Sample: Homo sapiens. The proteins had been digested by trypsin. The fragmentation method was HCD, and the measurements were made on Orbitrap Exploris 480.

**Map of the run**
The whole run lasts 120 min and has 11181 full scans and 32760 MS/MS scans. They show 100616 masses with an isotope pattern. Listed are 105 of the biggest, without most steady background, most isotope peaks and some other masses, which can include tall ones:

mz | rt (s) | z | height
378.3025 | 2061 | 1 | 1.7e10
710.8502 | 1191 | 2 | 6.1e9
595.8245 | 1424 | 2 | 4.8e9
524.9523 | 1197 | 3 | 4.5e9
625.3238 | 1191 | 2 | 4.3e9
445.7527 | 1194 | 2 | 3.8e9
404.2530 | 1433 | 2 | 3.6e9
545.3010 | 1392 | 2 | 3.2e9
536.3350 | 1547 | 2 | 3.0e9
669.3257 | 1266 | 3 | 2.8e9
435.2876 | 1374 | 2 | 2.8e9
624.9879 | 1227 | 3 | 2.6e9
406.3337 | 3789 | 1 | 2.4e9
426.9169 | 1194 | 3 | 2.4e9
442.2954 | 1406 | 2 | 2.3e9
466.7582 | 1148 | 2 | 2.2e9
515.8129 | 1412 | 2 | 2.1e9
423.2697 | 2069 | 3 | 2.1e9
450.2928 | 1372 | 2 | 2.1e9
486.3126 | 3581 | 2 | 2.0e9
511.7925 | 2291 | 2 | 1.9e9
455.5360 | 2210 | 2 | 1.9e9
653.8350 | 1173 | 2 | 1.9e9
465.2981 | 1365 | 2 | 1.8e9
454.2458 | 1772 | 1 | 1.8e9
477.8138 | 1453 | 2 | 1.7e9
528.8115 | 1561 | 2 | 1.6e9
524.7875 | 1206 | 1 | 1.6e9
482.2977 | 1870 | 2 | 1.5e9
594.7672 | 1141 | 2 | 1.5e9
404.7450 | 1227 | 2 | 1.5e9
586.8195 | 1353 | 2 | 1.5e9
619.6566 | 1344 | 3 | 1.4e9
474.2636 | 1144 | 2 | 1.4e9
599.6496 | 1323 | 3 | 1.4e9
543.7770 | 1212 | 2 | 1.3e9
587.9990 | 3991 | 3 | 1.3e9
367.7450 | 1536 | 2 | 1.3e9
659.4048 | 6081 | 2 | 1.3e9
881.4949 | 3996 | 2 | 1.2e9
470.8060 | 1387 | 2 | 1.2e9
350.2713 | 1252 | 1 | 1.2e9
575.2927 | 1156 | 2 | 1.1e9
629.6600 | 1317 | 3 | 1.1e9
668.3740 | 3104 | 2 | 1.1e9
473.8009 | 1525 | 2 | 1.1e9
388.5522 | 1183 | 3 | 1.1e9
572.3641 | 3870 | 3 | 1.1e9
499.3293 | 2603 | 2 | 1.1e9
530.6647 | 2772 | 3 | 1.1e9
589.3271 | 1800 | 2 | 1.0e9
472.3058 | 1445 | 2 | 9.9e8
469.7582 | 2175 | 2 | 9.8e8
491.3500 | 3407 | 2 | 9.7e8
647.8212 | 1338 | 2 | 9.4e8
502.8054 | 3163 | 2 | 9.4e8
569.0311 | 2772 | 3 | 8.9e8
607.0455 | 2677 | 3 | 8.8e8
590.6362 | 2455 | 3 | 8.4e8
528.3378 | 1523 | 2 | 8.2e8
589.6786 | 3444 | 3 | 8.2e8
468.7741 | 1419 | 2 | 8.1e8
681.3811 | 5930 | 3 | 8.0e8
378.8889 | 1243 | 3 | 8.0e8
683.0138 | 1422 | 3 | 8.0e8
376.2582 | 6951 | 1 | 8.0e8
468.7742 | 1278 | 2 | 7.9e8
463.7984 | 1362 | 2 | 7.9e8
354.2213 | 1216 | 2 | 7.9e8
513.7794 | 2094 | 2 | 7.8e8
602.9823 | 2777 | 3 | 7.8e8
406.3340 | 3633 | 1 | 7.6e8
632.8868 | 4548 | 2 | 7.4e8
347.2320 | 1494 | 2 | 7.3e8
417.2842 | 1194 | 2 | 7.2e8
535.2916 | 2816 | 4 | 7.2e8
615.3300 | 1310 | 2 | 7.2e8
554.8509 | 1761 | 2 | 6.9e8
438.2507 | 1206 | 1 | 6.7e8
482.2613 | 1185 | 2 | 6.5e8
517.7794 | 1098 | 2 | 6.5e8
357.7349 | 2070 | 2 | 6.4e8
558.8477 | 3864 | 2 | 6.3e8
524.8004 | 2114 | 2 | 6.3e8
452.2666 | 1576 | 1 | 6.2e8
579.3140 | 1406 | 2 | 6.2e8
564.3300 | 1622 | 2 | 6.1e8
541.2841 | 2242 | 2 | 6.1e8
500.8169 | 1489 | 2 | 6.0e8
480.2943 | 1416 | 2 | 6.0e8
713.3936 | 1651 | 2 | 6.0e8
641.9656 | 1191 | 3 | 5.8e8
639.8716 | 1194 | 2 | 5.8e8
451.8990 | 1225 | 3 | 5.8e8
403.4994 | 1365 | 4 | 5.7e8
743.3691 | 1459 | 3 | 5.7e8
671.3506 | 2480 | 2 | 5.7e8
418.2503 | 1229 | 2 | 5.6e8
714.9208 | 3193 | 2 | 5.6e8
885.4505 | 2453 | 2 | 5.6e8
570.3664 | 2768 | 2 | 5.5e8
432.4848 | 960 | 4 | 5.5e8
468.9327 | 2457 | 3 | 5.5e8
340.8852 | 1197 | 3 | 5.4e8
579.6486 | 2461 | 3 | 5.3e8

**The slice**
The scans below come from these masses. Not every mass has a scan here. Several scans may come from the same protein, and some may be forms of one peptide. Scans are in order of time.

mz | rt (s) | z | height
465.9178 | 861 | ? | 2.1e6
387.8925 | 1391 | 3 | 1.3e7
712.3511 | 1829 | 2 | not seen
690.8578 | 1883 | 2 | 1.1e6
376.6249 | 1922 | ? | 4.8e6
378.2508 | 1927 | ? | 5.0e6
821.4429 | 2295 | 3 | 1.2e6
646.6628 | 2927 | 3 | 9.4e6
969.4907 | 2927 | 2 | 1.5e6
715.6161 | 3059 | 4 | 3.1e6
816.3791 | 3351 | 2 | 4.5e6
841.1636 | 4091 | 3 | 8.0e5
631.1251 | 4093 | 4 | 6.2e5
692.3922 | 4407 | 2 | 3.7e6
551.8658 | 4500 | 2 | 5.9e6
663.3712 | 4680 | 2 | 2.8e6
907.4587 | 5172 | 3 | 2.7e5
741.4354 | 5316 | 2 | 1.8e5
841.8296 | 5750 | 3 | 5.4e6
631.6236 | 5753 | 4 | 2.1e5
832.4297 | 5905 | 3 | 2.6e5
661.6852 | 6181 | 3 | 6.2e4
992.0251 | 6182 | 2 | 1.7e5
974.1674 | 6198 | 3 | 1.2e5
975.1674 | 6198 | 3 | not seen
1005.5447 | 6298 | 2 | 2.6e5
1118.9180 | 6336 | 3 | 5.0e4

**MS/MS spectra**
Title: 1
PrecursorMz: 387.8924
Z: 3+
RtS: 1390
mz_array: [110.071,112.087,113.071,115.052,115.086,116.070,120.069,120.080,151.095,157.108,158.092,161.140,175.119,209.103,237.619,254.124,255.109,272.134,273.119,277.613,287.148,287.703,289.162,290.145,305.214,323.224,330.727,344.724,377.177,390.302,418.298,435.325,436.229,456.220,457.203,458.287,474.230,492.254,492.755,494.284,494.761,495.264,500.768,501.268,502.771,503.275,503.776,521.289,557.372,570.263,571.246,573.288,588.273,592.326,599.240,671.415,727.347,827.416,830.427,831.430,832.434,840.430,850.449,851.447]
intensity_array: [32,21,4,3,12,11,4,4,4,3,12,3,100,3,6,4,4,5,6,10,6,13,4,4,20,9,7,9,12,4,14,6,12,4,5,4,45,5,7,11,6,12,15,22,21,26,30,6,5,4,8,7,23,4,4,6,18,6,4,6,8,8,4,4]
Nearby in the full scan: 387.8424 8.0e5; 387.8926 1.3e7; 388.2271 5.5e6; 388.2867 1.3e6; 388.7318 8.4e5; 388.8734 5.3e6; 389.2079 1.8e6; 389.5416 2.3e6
Fragment assignments:
m/z 175.12: y1
m/z 474.23: y4
m/z 588.27: y5
m/z 112.09: imm R-NH3
m/z 305.21: cleaved tag
m/z 727.35: y6-NH3
m/z 418.30: b1
m/z 287.70: b2 2+
m/z 377.18: y3
m/z 158.09: y1-NH3
m/z 494.28: b6 2+
m/z 344.72: b3 2+
m/z 571.25: y5-NH3
m/z 237.62: y4 2+
m/z 671.42: b3-NH3
m/z 273.12: y2-NH3
m/z 457.20: y4-NH3
m/z 557.37: b2-NH3
m/z 272.13: y2-H2O
m/z 290.15: y2
m/z 390.30: a1
m/z 570.26: y5-H2O
m/z 456.22: y4-H2O
m/z 157.11: y1-H2O
Interpretation: [+304.2071]-LRNPSDR
How sure: 0.99
Runners-up: n/a

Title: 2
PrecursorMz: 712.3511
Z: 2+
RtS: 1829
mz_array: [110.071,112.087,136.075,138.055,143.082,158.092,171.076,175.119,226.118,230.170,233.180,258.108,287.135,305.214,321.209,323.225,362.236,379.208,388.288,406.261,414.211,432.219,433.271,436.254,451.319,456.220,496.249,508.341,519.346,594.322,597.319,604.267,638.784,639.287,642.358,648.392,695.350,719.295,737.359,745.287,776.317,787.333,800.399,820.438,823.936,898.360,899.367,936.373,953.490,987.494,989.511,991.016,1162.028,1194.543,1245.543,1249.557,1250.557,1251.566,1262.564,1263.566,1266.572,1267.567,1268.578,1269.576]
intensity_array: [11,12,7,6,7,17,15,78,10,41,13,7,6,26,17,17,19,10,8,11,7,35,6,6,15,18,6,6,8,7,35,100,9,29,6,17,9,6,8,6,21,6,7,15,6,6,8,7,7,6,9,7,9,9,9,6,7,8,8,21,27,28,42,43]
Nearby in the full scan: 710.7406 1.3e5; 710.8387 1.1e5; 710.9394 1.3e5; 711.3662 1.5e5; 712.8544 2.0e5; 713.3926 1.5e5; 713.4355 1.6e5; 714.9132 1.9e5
Fragment assignments:
m/z 604.27: y5
m/z 175.12: y1
m/z 432.22: y3
m/z 305.21: cleaved tag
m/z 776.32: y7
m/z 158.09: y1-NH3
m/z 648.39: b3
m/z 820.44: b5
m/z 112.09: imm R-NH3
m/z 406.26: b1
m/z 519.35: b2
m/z 414.21: y3-H2O
m/z 719.30: y6
m/z 287.14: y2-NH3
Interpretation: [+304.2071]-TLEGDGDQER
How sure: 0.99
Runners-up: n/a

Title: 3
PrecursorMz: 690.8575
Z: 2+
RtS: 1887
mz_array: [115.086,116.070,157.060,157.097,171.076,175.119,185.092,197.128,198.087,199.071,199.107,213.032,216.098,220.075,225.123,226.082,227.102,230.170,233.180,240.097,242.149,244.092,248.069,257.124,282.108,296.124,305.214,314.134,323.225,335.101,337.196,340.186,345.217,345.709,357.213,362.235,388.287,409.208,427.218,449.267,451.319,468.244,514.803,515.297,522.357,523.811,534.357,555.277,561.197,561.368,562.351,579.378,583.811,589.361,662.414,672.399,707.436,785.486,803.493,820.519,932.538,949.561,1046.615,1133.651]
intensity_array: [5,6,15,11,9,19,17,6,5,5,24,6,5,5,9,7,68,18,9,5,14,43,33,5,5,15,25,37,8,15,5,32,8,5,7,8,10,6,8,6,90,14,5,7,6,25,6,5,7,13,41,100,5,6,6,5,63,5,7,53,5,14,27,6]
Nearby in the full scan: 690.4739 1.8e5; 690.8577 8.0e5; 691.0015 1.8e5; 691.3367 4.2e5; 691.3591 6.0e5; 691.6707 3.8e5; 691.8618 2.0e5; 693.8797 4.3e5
Fragment assignments:
m/z 579.38: y2
m/z 451.32: y1
m/z 227.10: PE internal
m/z 707.44: y3
m/z 820.52: y4
m/z 562.35: y2-NH3
m/z 314.13: SPE internal
m/z 248.07: b2
m/z 340.19: PEL internal
m/z 1046.62: y6
m/z 523.81: y6 2+
m/z 305.21: cleaved tag
m/z 199.11: PE-CO internal
m/z 185.09: SP internal
m/z 335.10: b3
m/z 296.12: SPE-H2O internal
m/z 242.15: LQ internal
m/z 949.56: y5
m/z 468.24: PELQ internal
m/z 561.37: y2-H2O
m/z 157.10: SP-CO internal
m/z 427.22: SPEL internal
m/z 803.49: y4-NH3
m/z 515.30: y6-NH3 2+
m/z 561.20: b5
m/z 1133.65: y7
m/z 932.54: y5-NH3
m/z 257.12: QQ internal
m/z 514.80: y6-H2O 2+
m/z 220.08: a2
Interpretation: SC[+57.0215]SPELQQK[+304.2071]
How sure: 0.99
Runners-up: n/a

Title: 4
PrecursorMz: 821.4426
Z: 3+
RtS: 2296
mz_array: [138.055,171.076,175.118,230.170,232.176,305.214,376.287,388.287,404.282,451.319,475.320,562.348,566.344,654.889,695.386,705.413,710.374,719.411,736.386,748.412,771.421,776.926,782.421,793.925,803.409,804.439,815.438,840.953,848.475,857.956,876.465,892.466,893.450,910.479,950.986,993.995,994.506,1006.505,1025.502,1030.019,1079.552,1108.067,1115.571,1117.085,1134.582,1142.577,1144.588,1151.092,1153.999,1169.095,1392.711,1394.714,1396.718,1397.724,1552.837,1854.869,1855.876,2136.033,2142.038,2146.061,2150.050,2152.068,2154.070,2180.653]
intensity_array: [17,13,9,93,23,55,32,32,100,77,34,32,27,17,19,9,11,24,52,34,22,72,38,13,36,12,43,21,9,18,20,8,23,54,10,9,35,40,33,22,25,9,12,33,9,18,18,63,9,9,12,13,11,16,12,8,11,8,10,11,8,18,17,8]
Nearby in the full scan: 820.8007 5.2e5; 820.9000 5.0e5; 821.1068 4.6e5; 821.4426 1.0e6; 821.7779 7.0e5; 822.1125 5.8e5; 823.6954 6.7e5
Fragment assignments:
m/z 404.28: b1
m/z 451.32: y1
m/z 776.93: b9 2+
m/z 305.21: cleaved tag
m/z 910.48: y5
m/z 815.44: prec-H2O 3+
m/z 1006.51: b13 2+
m/z 782.42: y4
m/z 994.51: y12 2+
m/z 475.32: b2
m/z 748.41: b5
m/z 1025.50: y6
m/z 562.35: b3
m/z 376.29: a1
m/z 566.34: y2
m/z 719.41: b8 2+
m/z 893.45: y5-NH3
m/z 1030.02: y13 2+
m/z 840.95: b10 2+
m/z 876.47: b6
m/z 695.39: y3
m/z 857.96: y9 2+
m/z 654.89: b7 2+
m/z 793.93: y8 2+
m/z 1552.84: b9
m/z 950.99: y11 2+
m/z 848.48: a6
m/z 892.47: y5-H2O
Interpretation: [+304.2071]-VASGEQK[+304.2071]EDQSEDK[+304.2071]
How sure: 0.99
Runners-up: n/a

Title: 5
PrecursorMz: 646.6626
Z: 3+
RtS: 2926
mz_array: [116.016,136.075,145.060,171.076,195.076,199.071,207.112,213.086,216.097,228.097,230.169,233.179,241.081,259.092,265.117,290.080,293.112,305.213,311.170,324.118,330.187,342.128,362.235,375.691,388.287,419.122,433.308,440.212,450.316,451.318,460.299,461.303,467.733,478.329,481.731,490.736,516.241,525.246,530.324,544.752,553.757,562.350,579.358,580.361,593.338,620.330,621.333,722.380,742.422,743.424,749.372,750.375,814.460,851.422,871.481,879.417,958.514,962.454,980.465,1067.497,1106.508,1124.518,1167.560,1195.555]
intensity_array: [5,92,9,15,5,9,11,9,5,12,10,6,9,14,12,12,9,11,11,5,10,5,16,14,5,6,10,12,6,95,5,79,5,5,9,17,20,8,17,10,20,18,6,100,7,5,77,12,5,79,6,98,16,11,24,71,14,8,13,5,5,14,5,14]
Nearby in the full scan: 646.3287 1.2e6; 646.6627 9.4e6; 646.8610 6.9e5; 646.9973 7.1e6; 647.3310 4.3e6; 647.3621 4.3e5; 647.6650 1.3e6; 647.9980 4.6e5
Fragment assignments:
m/z 580.36: y2
m/z 750.38: b4
m/z 451.32: y1
m/z 136.08: imm Y
m/z 743.42: y3
m/z 461.30: b2
m/z 621.33: b3
m/z 879.42: b5
m/z 871.48: y5
m/z 562.35: y2-H2O
m/z 362.24: b1
m/z 814.46: y4
m/z 958.51: y6
m/z 259.09: EE internal
m/z 1124.52: b8
m/z 1195.56: b9
m/z 980.47: b6
m/z 722.38: a4
m/z 265.12: YE-CO internal
m/z 290.08: C[+57.0215]E internal
m/z 851.42: a5
m/z 305.21: cleaved tag
m/z 433.31: a2
m/z 241.08: EE-H2O internal
m/z 293.11: YE internal
m/z 145.06: SG internal
m/z 962.45: b6-H2O
m/z 593.34: a3
m/z 419.12: C[+57.0215]EE internal
m/z 216.10: SGA internal
m/z 1067.50: b7
m/z 1106.51: b8-H2O
m/z 1167.56: a9
Interpretation: [+304.2071]-GVC[+57.0215]EETSGAYEK[+304.2071]
How sure: 0.99
Runners-up: n/a

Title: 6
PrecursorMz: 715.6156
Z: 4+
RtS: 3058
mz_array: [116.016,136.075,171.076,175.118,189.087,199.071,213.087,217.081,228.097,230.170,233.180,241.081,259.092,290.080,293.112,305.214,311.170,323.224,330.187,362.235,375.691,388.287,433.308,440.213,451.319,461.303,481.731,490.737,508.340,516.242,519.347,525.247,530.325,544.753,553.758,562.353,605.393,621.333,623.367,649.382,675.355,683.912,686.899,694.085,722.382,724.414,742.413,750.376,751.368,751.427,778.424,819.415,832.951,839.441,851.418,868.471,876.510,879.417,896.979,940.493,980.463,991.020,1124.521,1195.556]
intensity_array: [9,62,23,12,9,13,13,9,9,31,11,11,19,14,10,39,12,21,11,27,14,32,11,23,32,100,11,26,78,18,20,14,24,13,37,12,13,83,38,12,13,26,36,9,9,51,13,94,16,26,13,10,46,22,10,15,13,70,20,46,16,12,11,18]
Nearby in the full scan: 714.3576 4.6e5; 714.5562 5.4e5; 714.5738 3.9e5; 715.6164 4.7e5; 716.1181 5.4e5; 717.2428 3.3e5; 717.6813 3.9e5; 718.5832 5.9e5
Against scan 5, the neutral mass is about 921.47 Da heavier. The peaks in common include scan 5's b2, b3, b4, b5, b6, b8, b9 and y1.
Fragment assignments:
m/z 461.30: b2
m/z 750.38: b4
m/z 621.33: b3
m/z 508.34: y2
m/z 879.42: b5
m/z 136.08: imm Y
m/z 724.41: y4
m/z 940.49: y6
m/z 832.95: y9 2+
m/z 305.21: cleaved tag
m/z 623.37: y3
m/z 686.90: y7 2+
m/z 451.32: y1
m/z 362.24: b1
m/z 751.43: y8 2+
m/z 171.08: TS-H2O internal
m/z 839.44: y5
m/z 896.98: y11 2+
m/z 259.09: EE internal
m/z 1195.56: b9
m/z 980.46: b6
m/z 868.47: y10 2+
m/z 290.08: C[+57.0215]E internal
m/z 742.41: y8-H2O 2+
m/z 199.07: TD-H2O internal
m/z 778.42: EK[+304.2071]TD internal
m/z 649.38: K[+304.2071]TD internal
m/z 562.35: EK[+304.2071] internal
m/z 991.02: y13 2+
m/z 241.08: EE-H2O internal
m/z 1124.52: b8
m/z 433.31: a2
m/z 851.42: a5
m/z 293.11: YE internal
m/z 217.08: TD internal
m/z 722.38: a4
m/z 189.09: TS internal
Interpretation: [+304.2071]-GVC[+57.0215]EETSGAYEK[+304.2071]TDTDGK[+304.2071]
How sure: 0.99
Runners-up: n/a

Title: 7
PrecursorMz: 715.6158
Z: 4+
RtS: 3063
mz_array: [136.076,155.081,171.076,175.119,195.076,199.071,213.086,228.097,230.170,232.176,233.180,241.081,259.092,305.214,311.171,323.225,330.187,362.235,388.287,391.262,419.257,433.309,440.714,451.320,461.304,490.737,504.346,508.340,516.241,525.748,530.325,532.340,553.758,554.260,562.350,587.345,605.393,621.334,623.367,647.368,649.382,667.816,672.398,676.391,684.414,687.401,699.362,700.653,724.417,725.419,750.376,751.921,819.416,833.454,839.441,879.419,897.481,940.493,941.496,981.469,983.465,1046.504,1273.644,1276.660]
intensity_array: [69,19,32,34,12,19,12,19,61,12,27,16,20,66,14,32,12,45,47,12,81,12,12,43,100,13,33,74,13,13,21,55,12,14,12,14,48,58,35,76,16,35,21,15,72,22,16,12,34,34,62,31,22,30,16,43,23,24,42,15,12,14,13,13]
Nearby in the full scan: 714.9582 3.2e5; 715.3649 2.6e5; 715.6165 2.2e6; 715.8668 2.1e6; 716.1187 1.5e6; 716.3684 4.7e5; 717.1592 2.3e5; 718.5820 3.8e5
Same precursor as scan 6 and at about the same time. Shared peaks include that scan's b4, b5, y1, y2, y3, y4, y5 and y6.
Fragment assignments:
m/z 461.30: b2
m/z 508.34: y2
m/z 136.08: imm Y
m/z 305.21: cleaved tag
m/z 750.38: b4
m/z 621.33: b3
m/z 362.24: b1
m/z 451.32: y1
m/z 879.42: b5
m/z 623.37: y3
m/z 725.42: YEK[+304.2071] internal
m/z 724.42: y4
m/z 940.49: y6
m/z 839.44: y5
m/z 649.38: K[+304.2071]TD internal
m/z 433.31: a2
Interpretation: [+304.2071]-GVC[+57.0215]EETSGAYEK[+304.2071]TDTDGK[+304.2071]
How sure: 0.99
Runners-up: n/a

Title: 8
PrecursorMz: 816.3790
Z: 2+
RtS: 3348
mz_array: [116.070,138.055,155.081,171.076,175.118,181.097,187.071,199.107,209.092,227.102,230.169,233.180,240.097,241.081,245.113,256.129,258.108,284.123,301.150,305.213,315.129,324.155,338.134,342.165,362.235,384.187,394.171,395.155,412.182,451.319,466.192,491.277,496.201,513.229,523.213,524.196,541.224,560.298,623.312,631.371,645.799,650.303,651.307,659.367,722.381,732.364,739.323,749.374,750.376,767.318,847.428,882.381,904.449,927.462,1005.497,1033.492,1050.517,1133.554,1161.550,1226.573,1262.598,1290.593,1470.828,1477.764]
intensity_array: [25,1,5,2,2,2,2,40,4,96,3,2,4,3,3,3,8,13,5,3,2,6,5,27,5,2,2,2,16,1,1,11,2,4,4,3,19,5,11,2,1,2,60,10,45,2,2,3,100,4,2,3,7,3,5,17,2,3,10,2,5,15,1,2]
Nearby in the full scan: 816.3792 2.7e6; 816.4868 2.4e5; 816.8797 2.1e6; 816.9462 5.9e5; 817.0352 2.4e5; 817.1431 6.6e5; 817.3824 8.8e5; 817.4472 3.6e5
Fragment assignments:
m/z 750.38: b4
m/z 227.10: y2-H2O
m/z 651.31: b3
m/z 722.38: a4
m/z 342.17: y3
m/z 116.07: y1
m/z 541.22: PGEQE internal
m/z 1033.49: b7
m/z 412.18: PGEQ internal
m/z 1290.59: b9
m/z 284.12: PGE internal
m/z 623.31: a3
m/z 491.28: b2
m/z 1161.55: b8
m/z 258.11: EQ internal
m/z 904.45: b6
m/z 324.16: y3-H2O
m/z 155.08: PG internal
m/z 1005.50: a7
m/z 1262.60: a9
m/z 362.24: b1
m/z 240.10: EQ-H2O internal
m/z 767.32: y7-H2O
m/z 245.11: y2
m/z 305.21: cleaved tag
m/z 1133.55: a8
m/z 882.38: y8
m/z 187.07: GE internal
m/z 315.13: GEQ internal
m/z 847.43: b5
m/z 732.36: b4-H2O
Interpretation: [+304.2071]-GEC[+57.0215]VPGEQEPEP
How sure: 0.99
Runners-up: n/a

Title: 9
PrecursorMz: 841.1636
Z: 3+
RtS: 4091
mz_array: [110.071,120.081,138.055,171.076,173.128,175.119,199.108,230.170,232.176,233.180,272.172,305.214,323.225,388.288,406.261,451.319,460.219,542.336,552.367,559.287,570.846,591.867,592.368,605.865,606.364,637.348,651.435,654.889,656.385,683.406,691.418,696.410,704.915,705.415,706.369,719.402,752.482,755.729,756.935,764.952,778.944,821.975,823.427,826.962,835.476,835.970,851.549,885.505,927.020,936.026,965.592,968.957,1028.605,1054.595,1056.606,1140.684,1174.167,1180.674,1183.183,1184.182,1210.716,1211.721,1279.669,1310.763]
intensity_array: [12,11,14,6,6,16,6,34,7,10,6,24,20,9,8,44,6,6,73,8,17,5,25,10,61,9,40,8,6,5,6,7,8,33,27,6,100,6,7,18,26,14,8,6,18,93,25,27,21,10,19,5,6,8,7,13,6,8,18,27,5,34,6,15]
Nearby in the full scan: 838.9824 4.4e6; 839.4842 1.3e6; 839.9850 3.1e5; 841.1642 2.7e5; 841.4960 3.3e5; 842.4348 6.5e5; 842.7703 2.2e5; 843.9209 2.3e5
Fragment assignments:
m/z 752.48: y4
m/z 835.97: b11 2+
m/z 552.37: y2
m/z 606.36: b7 2+
m/z 451.32: y1
m/z 651.44: y3
m/z 1211.72: b7
m/z 705.42: b9 2+
m/z 885.51: b12 2+
m/z 778.94: b10 2+
m/z 851.55: y5
m/z 305.21: cleaved tag
m/z 927.02: b13-H2O 2+
m/z 965.59: y6
m/z 570.85: b6 2+
m/z 1310.76: y9
m/z 1140.68: b6
m/z 120.08: imm F
m/z 936.03: b13 2+
m/z 406.26: b1
m/z 559.29: PTFNV internal
m/z 654.89: b8 2+
m/z 696.41: b9-H2O 2+
m/z 826.96: b11-H2O 2+
m/z 542.34: b5 2+
m/z 199.11: PT internal
m/z 460.22: PTFN internal
Interpretation: [+304.2071]-TK[+304.2071]STGGAPTFNVTVTK[+304.2071]
How sure: 0.99
Runners-up: n/a

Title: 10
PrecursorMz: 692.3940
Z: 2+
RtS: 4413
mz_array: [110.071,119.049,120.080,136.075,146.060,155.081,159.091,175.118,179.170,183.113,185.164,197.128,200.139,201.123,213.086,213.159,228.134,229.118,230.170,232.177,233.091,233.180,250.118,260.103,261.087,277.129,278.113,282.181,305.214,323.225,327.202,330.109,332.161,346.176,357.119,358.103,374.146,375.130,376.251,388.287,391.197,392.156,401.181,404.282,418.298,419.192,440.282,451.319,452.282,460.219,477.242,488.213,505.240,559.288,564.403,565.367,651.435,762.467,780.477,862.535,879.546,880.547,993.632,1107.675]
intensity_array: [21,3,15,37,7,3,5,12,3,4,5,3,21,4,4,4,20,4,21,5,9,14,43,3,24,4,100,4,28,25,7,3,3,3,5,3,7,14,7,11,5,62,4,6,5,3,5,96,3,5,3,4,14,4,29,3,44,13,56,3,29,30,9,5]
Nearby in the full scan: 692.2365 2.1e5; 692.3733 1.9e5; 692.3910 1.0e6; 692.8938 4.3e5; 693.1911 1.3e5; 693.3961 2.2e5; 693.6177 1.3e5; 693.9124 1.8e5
Fragment assignments:
m/z 278.11: b2
m/z 451.32: y1
m/z 392.16: b3
m/z 780.48: y4
m/z 651.44: y3
m/z 250.12: a2
m/z 136.08: imm Y
m/z 880.55: y5 isotope
m/z 564.40: y2
m/z 879.55: y5
m/z 305.21: cleaved tag
m/z 261.09: b2-NH3
m/z 200.14: NL-CO internal
m/z 228.13: NL internal
m/z 505.24: b4
m/z 375.13: b3-NH3
m/z 762.47: y4-H2O
m/z 327.20: NLV internal
m/z 374.15: b3-H2O
m/z 391.20: YNL internal
m/z 185.16: LV-CO internal
m/z 183.11: SL-H2O internal
m/z 488.21: b4-NH3
m/z 229.12: VE internal
m/z 213.16: LV internal
m/z 201.12: SL internal
m/z 477.24: a4
m/z 260.10: b2-H2O
Interpretation: NYNLVESLK[+304.2071]
How sure: 0.99
Runners-up: n/a

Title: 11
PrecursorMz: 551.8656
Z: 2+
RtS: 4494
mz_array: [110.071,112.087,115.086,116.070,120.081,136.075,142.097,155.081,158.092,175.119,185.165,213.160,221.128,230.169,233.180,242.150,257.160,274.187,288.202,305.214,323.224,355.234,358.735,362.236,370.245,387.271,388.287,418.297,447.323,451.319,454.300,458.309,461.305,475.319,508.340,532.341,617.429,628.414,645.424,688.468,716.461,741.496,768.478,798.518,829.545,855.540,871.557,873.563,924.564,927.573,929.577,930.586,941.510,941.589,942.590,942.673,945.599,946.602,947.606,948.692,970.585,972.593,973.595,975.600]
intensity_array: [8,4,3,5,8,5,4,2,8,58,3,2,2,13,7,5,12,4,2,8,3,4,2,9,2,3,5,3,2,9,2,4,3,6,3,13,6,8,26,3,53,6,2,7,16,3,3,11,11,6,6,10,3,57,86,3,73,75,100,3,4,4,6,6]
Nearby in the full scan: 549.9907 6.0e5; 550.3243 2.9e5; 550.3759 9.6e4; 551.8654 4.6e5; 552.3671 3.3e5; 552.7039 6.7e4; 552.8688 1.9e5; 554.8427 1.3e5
Fragment assignments:
m/z 175.12: y1
m/z 716.46: b5
m/z 645.42: b4
m/z 829.55: b6
m/z 532.34: b3
m/z 257.16: y2-NH3
m/z 362.24: b1
m/z 628.41: y6
m/z 158.09: y1-NH3
m/z 305.21: cleaved tag
m/z 475.32: b2
m/z 617.43: a4
m/z 741.50: y7
m/z 242.15: GLA internal
m/z 274.19: y2
m/z 112.09: imm R-NH3
m/z 458.31: y4
m/z 355.23: IGLA internal
m/z 688.47: a5
m/z 387.27: y3
m/z 370.25: y3-NH3
m/z 447.32: a2
Interpretation: [+304.2071]-GIGLAIVR
How sure: 0.99
Runners-up: n/a

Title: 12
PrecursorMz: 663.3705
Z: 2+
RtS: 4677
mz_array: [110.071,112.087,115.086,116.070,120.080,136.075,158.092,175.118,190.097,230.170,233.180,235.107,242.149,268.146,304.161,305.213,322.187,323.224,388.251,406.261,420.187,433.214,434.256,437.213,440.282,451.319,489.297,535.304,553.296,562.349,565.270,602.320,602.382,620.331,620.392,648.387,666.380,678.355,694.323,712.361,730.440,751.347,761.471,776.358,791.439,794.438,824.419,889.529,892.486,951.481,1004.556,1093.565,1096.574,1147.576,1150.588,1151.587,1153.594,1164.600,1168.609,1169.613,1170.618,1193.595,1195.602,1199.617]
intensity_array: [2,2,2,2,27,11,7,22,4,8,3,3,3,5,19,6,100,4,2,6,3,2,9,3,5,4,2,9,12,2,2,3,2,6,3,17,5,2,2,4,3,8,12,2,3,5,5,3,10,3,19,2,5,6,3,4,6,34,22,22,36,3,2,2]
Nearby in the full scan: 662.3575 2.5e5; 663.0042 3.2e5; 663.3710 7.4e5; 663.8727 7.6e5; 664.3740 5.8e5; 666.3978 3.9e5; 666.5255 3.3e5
Fragment assignments:
m/z 322.19: y2
m/z 120.08: imm F
m/z 175.12: y1
m/z 1004.56: b6
m/z 648.39: b3
m/z 761.47: b4
m/z 892.49: y7
m/z 535.30: b2
m/z 434.26: b1
m/z 158.09: y1-NH3
m/z 406.26: a1
m/z 305.21: cleaved tag
m/z 889.53: b5
m/z 620.39: a3
m/z 420.19: y3-NH3
m/z 791.44: y6
m/z 242.15: LQ internal
m/z 437.21: y3
m/z 112.09: imm R-NH3
m/z 678.36: y5
m/z 565.27: y4
Interpretation: [+304.2071]-ETLLQDFR
How sure: 0.99
Runners-up: n/a

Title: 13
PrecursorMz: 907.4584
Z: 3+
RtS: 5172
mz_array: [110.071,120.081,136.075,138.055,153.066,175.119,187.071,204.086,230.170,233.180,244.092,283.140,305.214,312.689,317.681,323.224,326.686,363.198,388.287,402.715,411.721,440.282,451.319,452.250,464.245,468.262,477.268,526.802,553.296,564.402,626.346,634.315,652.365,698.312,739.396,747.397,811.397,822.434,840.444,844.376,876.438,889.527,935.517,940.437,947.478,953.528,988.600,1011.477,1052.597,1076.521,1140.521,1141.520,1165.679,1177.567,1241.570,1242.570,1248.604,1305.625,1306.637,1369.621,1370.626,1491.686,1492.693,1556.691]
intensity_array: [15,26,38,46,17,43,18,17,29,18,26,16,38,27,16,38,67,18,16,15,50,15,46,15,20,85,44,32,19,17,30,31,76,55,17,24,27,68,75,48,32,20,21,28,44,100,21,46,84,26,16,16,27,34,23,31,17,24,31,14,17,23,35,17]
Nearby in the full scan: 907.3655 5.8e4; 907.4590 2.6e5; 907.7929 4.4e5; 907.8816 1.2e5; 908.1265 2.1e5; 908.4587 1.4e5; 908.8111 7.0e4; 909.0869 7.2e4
Fragment assignments:
m/z 953.53: b6
m/z 1052.60: b7
m/z 652.37: b3
m/z 840.44: b5
m/z 822.43: b5-H2O
m/z 698.31: y6
m/z 1011.48: y9
m/z 947.48: y9-CH4SO
m/z 175.12: y1
m/z 305.21: cleaved tag
m/z 1492.69: y15-CH4SO isotope
m/z 1177.57: y11-CH4SO
m/z 876.44: y8-CH4SO
m/z 1306.64: y13-CH4SO isotope
m/z 1242.57: y11 isotope
m/z 634.32: y6-CH4SO
m/z 940.44: y8
m/z 1165.68: b8
m/z 811.40: y7
m/z 244.09: GEG internal
m/z 1076.52: y10-CH4SO
m/z 747.40: y7-CH4SO
m/z 1305.63: y13-CH4SO
m/z 1241.57: y11
m/z 1491.69: y15-CH4SO
m/z 988.60: b7-CH4SO
m/z 935.52: b6-H2O
m/z 464.25: y4
m/z 889.53: b6-CH4SO
m/z 553.30: b2
m/z 363.20: y3
m/z 739.40: b4
m/z 1370.63: y13 isotope
m/z 1248.60: y12-CH4SO
m/z 1141.52: y10 isotope
m/z 1140.52: y10
m/z 452.25: b1
m/z 1369.62: y13
Interpretation: [+304.2071]-M[+15.9949]TVSTLVLGEGATEAEISM[+15.9949]TSTR
How sure: 0.99
Runners-up: n/a

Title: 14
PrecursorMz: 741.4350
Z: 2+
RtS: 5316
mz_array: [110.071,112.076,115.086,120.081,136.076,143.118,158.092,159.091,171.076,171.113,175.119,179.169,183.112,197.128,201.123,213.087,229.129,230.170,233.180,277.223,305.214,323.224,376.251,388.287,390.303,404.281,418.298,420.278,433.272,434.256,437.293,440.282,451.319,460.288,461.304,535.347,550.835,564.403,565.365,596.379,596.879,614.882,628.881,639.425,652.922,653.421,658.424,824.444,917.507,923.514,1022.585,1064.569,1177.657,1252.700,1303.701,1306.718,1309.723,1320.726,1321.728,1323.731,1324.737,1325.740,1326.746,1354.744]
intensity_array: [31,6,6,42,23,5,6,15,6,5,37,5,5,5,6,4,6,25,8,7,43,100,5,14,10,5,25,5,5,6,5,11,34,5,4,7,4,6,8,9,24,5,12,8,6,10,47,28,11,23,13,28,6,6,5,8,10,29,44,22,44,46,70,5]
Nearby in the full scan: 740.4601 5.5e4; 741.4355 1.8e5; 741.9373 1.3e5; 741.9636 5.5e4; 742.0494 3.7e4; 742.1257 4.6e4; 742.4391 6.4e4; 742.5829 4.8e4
Fragment assignments:
m/z 658.42: y6
m/z 305.21: cleaved tag
m/z 120.08: imm F
m/z 175.12: y1
m/z 824.44: b5
m/z 1064.57: y10
m/z 418.30: b1
m/z 923.51: b6
m/z 1022.59: b7
m/z 917.51: y9
m/z 390.30: a1
m/z 565.37: b2
m/z 229.13: y2-NH3
m/z 158.09: y1-NH3
m/z 460.29: y4
Interpretation: [+304.2071]-LFSGDVVLTAR
How sure: 0.99
Runners-up: n/a

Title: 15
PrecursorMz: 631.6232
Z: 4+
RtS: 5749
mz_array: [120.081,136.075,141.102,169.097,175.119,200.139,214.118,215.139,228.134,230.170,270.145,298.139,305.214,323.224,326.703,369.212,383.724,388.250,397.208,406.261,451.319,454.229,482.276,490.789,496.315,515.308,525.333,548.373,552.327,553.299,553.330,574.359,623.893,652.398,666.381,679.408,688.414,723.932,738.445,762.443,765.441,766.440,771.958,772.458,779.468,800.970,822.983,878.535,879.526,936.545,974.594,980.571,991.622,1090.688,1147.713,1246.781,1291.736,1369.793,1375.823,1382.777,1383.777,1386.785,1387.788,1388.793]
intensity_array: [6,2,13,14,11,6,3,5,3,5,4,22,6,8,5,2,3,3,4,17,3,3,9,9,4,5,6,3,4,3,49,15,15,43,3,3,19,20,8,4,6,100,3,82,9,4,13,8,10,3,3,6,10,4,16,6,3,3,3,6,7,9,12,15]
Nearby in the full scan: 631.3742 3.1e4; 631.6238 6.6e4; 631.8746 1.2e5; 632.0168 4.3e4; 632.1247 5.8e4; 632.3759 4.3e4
Fragment assignments:
m/z 766.44: b4
m/z 772.46: y12 2+
m/z 553.33: b2
m/z 652.40: b3
m/z 298.14: PAE internal
m/z 723.93: y11 2+
m/z 688.41: y10 2+
m/z 406.26: b1
m/z 1147.71: y8
m/z 574.36: y8 2+
m/z 623.89: y9 2+
m/z 169.10: PA internal
m/z 822.98: y13 2+
m/z 141.10: PA-CO internal
m/z 175.12: y1
m/z 879.53: b5
m/z 991.62: y6
m/z 779.47: y4
m/z 738.45: a4
m/z 878.54: y5
m/z 120.08: imm F
m/z 525.33: a2
m/z 200.14: NI-CO internal
m/z 1246.78: y9
m/z 305.21: cleaved tag
m/z 980.57: b6
m/z 515.31: y12 3+
m/z 215.14: IT internal
m/z 762.44: y4-NH3
m/z 1090.69: y7
m/z 496.32: y6 2+
m/z 397.21: PAEV internal
m/z 270.15: TPA internal
m/z 214.12: VN internal
m/z 679.41: y10-H2O 2+
m/z 454.23: PAEVG internal
m/z 1375.82: y10
m/z 974.59: y6-NH3
m/z 228.13: NI internal
m/z 553.30: PAEVGV internal
m/z 936.55: y15 2+
Interpretation: [+304.2071]-TFVNITPAEVGVLVGK[+304.2071]DR
How sure: 0.99
Runners-up: n/a

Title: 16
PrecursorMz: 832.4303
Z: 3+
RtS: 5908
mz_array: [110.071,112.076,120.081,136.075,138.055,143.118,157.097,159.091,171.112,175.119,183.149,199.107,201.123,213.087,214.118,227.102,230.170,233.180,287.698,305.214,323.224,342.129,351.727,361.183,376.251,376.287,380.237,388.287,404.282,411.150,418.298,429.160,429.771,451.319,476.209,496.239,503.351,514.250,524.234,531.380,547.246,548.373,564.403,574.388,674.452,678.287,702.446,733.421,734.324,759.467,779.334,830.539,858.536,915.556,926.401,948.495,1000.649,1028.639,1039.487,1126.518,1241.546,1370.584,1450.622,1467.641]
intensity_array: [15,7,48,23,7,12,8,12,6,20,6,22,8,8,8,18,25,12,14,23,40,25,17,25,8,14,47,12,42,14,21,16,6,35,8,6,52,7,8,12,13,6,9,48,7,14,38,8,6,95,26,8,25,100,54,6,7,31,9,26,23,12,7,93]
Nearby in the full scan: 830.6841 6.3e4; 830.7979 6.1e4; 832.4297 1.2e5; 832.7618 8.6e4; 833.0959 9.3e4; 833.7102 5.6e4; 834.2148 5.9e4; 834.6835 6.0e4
Fragment assignments:
m/z 915.56: b7
m/z 759.47: b5
m/z 1467.64: y13
m/z 926.40: y8
m/z 503.35: b2
m/z 120.08: imm F
m/z 574.39: b3
m/z 404.28: b1
m/z 702.45: b4
m/z 1028.64: b8
m/z 1126.52: y10
m/z 779.33: y7
m/z 342.13: PED internal
m/z 858.54: b6
m/z 361.18: y3
m/z 305.21: cleaved tag
m/z 1241.55: y11
m/z 199.11: PE-CO internal
m/z 227.10: PE internal
m/z 429.16: PEDS internal
m/z 678.29: y6
m/z 376.29: a1
m/z 547.25: y5
m/z 1370.58: y12
m/z 143.12: VA-CO internal
m/z 1039.49: y9
m/z 214.12: GVG internal
m/z 830.54: a6
m/z 201.12: SI internal
m/z 157.10: GV internal
m/z 476.21: y4
m/z 1450.62: y13-NH3
m/z 1000.65: a8
m/z 674.45: a4
m/z 734.32: y13 2+
m/z 171.11: VA internal
Interpretation: [+304.2071]-VVAQGVGIPEDSIFTMADRGE
How sure: 0.99
Runners-up: n/a

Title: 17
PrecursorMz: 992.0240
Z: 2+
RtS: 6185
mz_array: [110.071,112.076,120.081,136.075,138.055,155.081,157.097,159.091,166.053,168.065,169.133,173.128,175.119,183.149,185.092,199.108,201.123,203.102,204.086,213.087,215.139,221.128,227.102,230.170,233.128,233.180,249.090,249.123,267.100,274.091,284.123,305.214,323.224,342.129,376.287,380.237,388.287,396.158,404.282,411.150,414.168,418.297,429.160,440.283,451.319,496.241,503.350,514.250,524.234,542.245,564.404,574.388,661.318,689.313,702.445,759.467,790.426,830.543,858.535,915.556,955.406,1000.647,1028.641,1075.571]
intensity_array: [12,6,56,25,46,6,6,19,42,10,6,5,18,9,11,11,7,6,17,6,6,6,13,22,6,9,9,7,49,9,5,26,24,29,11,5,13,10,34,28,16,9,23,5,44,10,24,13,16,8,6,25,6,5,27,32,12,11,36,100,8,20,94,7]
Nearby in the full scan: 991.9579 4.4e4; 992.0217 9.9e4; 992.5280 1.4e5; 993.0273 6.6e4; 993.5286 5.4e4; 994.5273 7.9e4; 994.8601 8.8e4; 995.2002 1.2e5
Against scan 16, this peptide measures about 512.24 Da lighter. Recurring here: scan 16's b1, b2, b3, b4, b5, b6, b7 and b8. Shifted by that mass: scan 16's y6 to 166.05 (y1 here), y7 to 267.10 (y2 here), y8 to 414.17 (y3 here), y13 to 955.41 (y8 here).
Fragment assignments:
m/z 915.56: b7
m/z 1028.64: b8
m/z 120.08: imm F
m/z 267.10: y2
m/z 166.05: y1
m/z 858.54: b6
m/z 404.28: b1
m/z 759.47: b5
m/z 342.13: PED internal
m/z 702.45: b4
m/z 305.21: cleaved tag
m/z 574.39: b3
m/z 503.35: b2
m/z 429.16: PEDS internal
m/z 1000.65: a8
m/z 414.17: y3
m/z 227.10: PE internal
m/z 199.11: PE-CO internal
m/z 376.29: a1
m/z 830.54: a6
m/z 396.16: y3-H2O
m/z 249.09: y2-H2O
m/z 542.25: PEDSI internal
m/z 955.41: y8
m/z 249.12: FT internal
m/z 201.12: SI internal
m/z 203.10: y2-CH4SO
m/z 157.10: GV internal
m/z 221.13: FT-CO internal
m/z 173.13: SI-CO internal
m/z 689.31: PEDSIF internal
Interpretation: [+304.2071]-VVAQGVGIPEDSIFTM[+15.9949]
How sure: 0.99
Runners-up: n/a

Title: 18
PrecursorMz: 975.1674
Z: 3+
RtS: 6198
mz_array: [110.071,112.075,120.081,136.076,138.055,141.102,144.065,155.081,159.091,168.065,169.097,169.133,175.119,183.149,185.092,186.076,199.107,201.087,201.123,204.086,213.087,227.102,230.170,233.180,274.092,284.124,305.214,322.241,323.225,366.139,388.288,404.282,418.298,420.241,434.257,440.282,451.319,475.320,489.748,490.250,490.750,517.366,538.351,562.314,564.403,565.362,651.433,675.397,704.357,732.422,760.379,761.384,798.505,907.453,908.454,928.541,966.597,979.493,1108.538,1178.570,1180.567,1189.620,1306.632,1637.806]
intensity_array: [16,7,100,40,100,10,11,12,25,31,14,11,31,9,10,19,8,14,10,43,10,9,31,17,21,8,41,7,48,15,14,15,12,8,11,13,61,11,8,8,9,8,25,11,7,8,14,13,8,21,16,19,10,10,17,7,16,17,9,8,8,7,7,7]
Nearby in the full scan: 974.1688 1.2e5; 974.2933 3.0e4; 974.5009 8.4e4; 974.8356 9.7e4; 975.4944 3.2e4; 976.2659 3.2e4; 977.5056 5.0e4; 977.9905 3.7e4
Fragment assignments:
m/z 120.08: imm F
m/z 451.32: y1
m/z 305.21: cleaved tag
m/z 136.08: imm Y
m/z 538.35: y2
m/z 761.38: b3 isotope
m/z 908.45: b4 isotope
m/z 966.60: y6
m/z 760.38: b3
m/z 651.43: y3
m/z 434.26: b1
m/z 907.45: b4
m/z 798.51: y4
m/z 284.12: DPA internal
m/z 1178.57: b7
m/z 1306.63: b8
Interpretation: [+304.2071]-EYYFAEAQIADFSDPAFISK[+304.2071] isolated at M+3
How sure: 0.99
Runners-up: n/a

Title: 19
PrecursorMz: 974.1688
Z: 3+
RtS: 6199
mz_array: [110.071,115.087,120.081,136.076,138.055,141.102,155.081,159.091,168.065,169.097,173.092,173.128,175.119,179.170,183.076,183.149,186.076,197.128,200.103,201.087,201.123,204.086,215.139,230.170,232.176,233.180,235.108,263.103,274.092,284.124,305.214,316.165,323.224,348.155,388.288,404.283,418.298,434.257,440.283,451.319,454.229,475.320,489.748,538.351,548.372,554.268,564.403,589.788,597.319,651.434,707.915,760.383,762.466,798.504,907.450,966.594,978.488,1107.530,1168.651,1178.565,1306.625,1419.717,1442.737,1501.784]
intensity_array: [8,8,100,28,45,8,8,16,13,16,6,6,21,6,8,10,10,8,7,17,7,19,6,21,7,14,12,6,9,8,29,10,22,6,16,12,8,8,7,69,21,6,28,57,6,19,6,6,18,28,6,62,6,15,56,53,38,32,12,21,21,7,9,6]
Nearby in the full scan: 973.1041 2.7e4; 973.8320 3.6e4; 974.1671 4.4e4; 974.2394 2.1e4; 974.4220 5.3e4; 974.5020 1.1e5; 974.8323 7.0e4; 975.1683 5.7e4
Fragment assignments:
m/z 120.08: imm F
m/z 451.32: y1
m/z 760.38: b3
m/z 538.35: y2
m/z 907.45: b4
m/z 966.59: y6
m/z 978.49: b5
m/z 1107.53: b6
m/z 305.21: cleaved tag
m/z 136.08: imm Y
m/z 651.43: y3
m/z 1178.57: b7
m/z 1306.63: b8
m/z 597.32: b2
m/z 201.09: AE internal
m/z 169.10: PA internal
m/z 798.50: y4
m/z 1168.65: y8
m/z 235.11: FS internal
m/z 316.17: PAF internal
m/z 434.26: b1
m/z 141.10: PA-CO internal
m/z 183.08: AE-H2O internal
m/z 284.12: DPA internal
m/z 200.10: AQ internal
m/z 1419.72: b9
m/z 201.12: IS internal
m/z 1501.78: y11
m/z 263.10: DF internal
m/z 173.09: AE-CO internal
m/z 173.13: IS-CO internal
m/z 348.16: FAE internal
Interpretation: [+304.2071]-EYYFAEAQIADFSDPAFISK[+304.2071]
How sure: 0.99
Runners-up: n/a

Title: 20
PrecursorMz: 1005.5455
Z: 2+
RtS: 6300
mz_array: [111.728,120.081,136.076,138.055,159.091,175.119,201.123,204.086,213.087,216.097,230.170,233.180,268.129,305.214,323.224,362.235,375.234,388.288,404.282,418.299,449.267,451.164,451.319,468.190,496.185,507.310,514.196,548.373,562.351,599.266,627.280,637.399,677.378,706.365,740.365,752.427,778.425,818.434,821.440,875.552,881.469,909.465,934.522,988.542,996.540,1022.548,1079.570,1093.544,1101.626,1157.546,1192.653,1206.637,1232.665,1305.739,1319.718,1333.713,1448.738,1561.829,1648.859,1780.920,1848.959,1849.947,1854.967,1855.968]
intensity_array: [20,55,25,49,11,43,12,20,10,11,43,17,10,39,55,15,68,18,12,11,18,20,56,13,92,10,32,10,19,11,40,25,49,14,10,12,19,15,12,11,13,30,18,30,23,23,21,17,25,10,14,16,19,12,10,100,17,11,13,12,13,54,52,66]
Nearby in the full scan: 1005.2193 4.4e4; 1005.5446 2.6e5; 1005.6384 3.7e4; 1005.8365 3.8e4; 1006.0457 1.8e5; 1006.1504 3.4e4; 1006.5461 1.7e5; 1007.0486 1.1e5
Fragment assignments:
m/z 1333.71: y12
m/z 375.23: y3
m/z 677.38: b4
m/z 175.12: y1
m/z 305.21: cleaved tag
m/z 909.47: b6
m/z 988.54: y9
m/z 1101.63: y10
m/z 1022.55: b7
m/z 996.54: prec-H2O 2+
m/z 1079.57: b8
m/z 1232.67: y11
m/z 778.43: b5
m/z 562.35: b3
m/z 449.27: b2
m/z 1448.74: y13
m/z 818.43: y7
m/z 362.24: b1
m/z 1192.65: b9
m/z 881.47: a6
m/z 1648.86: y15
m/z 1305.74: b10
m/z 1561.83: y14
Interpretation: [+304.2071]-GSLDTMLGLLQSDLSR
How sure: 0.99
Runners-up: n/a

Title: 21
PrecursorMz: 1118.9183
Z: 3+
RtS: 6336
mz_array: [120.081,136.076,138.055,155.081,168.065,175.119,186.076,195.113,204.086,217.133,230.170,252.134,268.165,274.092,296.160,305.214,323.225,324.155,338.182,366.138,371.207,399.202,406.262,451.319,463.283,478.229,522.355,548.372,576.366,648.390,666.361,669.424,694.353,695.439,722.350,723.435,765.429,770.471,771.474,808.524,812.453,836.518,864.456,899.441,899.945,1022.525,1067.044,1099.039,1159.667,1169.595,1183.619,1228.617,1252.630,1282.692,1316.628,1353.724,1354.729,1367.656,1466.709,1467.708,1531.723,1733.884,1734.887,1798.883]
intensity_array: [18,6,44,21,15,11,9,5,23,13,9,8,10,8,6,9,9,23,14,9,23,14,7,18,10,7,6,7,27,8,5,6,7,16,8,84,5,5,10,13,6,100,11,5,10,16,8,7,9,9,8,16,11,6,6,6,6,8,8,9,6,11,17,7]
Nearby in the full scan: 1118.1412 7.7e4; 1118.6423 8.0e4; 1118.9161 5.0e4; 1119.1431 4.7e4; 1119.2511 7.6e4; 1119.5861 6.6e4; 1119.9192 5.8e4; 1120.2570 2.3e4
Fragment assignments:
m/z 836.52: b5
m/z 723.44: b4
m/z 576.37: b3
m/z 324.16: PPE internal
m/z 120.08: imm F
m/z 1734.89: y17-CH4SO isotope
m/z 1022.53: y10
m/z 695.44: a4
m/z 338.18: y2
m/z 399.20: PGPF internal
m/z 808.52: a5
m/z 1252.63: y12-CH4SO
m/z 175.12: y1
m/z 1733.88: y17-CH4SO
m/z 864.46: y8
m/z 268.17: PGI internal
m/z 463.28: b2
m/z 899.95: y17 2+ isotope
m/z 1159.67: b8
m/z 305.21: cleaved tag
m/z 1169.60: y11
m/z 1367.66: y13-CH4SO
m/z 252.13: PGP internal
m/z 478.23: PPEPG internal
m/z 548.37: a3
m/z 1316.63: y12
m/z 136.08: imm Y
m/z 899.44: y17 2+
Interpretation: [+304.2071]-GTLFLPPEPGPFPGIVDM[+15.9949]FGTGGGLLEYR
How sure: 0.90
Runners-up: n/a

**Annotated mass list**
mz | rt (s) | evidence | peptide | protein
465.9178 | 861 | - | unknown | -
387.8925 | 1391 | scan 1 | [+304.2071]-LRNPSDR | VAPA
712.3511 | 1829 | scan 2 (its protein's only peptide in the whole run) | [+304.2071]-TLEGDGDQER | AHNAK2 (rests on one peptide)
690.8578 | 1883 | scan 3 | SC[+57.0215]SPELQQK[+304.2071] | CBR1
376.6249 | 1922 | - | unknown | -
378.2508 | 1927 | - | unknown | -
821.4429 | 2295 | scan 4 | [+304.2071]-VASGEQK[+304.2071]EDQSEDK[+304.2071] | TGFB1I1
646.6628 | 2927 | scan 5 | [+304.2071]-GVC[+57.0215]EETSGAYEK[+304.2071] | AMBP
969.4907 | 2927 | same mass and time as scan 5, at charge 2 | [+304.2071]-GVC[+57.0215]EETSGAYEK[+304.2071] | AMBP
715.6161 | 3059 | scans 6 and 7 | [+304.2071]-GVC[+57.0215]EETSGAYEK[+304.2071]TDTDGK[+304.2071] | AMBP
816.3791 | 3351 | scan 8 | [+304.2071]-GEC[+57.0215]VPGEQEPEP | AMBP
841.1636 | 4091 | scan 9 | [+304.2071]-TK[+304.2071]STGGAPTFNVTVTK[+304.2071] | PFN1
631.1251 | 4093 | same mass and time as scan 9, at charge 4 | [+304.2071]-TK[+304.2071]STGGAPTFNVTVTK[+304.2071] | PFN1
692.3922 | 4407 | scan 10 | NYNLVESLK[+304.2071] | SERPIND1
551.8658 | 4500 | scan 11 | [+304.2071]-GIGLAIVR | CBR1
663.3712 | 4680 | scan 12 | [+304.2071]-ETLLQDFR | AMBP
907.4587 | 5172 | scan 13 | [+304.2071]-M[+15.9949]TVSTLVLGEGATEAEISM[+15.9949]TSTR | AMBP
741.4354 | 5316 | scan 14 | [+304.2071]-LFSGDVVLTAR | CBR1
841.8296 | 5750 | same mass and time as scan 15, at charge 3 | [+304.2071]-TFVNITPAEVGVLVGK[+304.2071]DR | PFN1
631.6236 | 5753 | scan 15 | [+304.2071]-TFVNITPAEVGVLVGK[+304.2071]DR | PFN1
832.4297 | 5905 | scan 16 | [+304.2071]-VVAQGVGIPEDSIFTMADRGE | AMBP
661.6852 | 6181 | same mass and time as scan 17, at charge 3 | [+304.2071]-VVAQGVGIPEDSIFTM[+15.9949] | AMBP
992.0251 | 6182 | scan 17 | [+304.2071]-VVAQGVGIPEDSIFTM[+15.9949] | AMBP
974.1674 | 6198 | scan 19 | [+304.2071]-EYYFAEAQIADFSDPAFISK[+304.2071] | SERPIND1
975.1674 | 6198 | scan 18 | [+304.2071]-EYYFAEAQIADFSDPAFISK[+304.2071] isolated at M+3 | SERPIND1
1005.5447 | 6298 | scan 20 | [+304.2071]-GSLDTMLGLLQSDLSR | TGFB1I1
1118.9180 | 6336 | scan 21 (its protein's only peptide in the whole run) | [+304.2071]-GTLFLPPEPGPFPGIVDM[+15.9949]FGTGGGLLEYR | ACOT1 (or a close relative) (rests on one peptide)

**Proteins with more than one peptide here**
- Scans 3, 11 and 14: 3 peptides of Carbonyl reductase [NADPH] 1 (CBR1, P16152). These scans cover residues 16-23, 28-38 and 149-157 of its 277 residues.
- Scans 4 and 20: 2 peptides of Transforming growth factor beta-1-induced transcript 1 protein (TGFB1I1, O43294). These scans cover residues 120-133 and 202-217 of its 461 residues.
- Scans 5, 6, 7, 8, 12, 13, 16 and 17: 7 peptides of Protein AMBP (AMBP, P02760). These scans cover residues 63-85, 89-106 and 159-197 of its 352 residues.
- Scans 9 and 15: 2 peptides of Profilin-1 (PFN1, P07737). These scans cover residues 39-56 and 90-105 of its 140 residues.
- Scans 10, 18 and 19: 2 peptides of Heparin cofactor 2 (SERPIND1, P05546). These scans cover residues 242-261 and 402-410 of its 499 residues.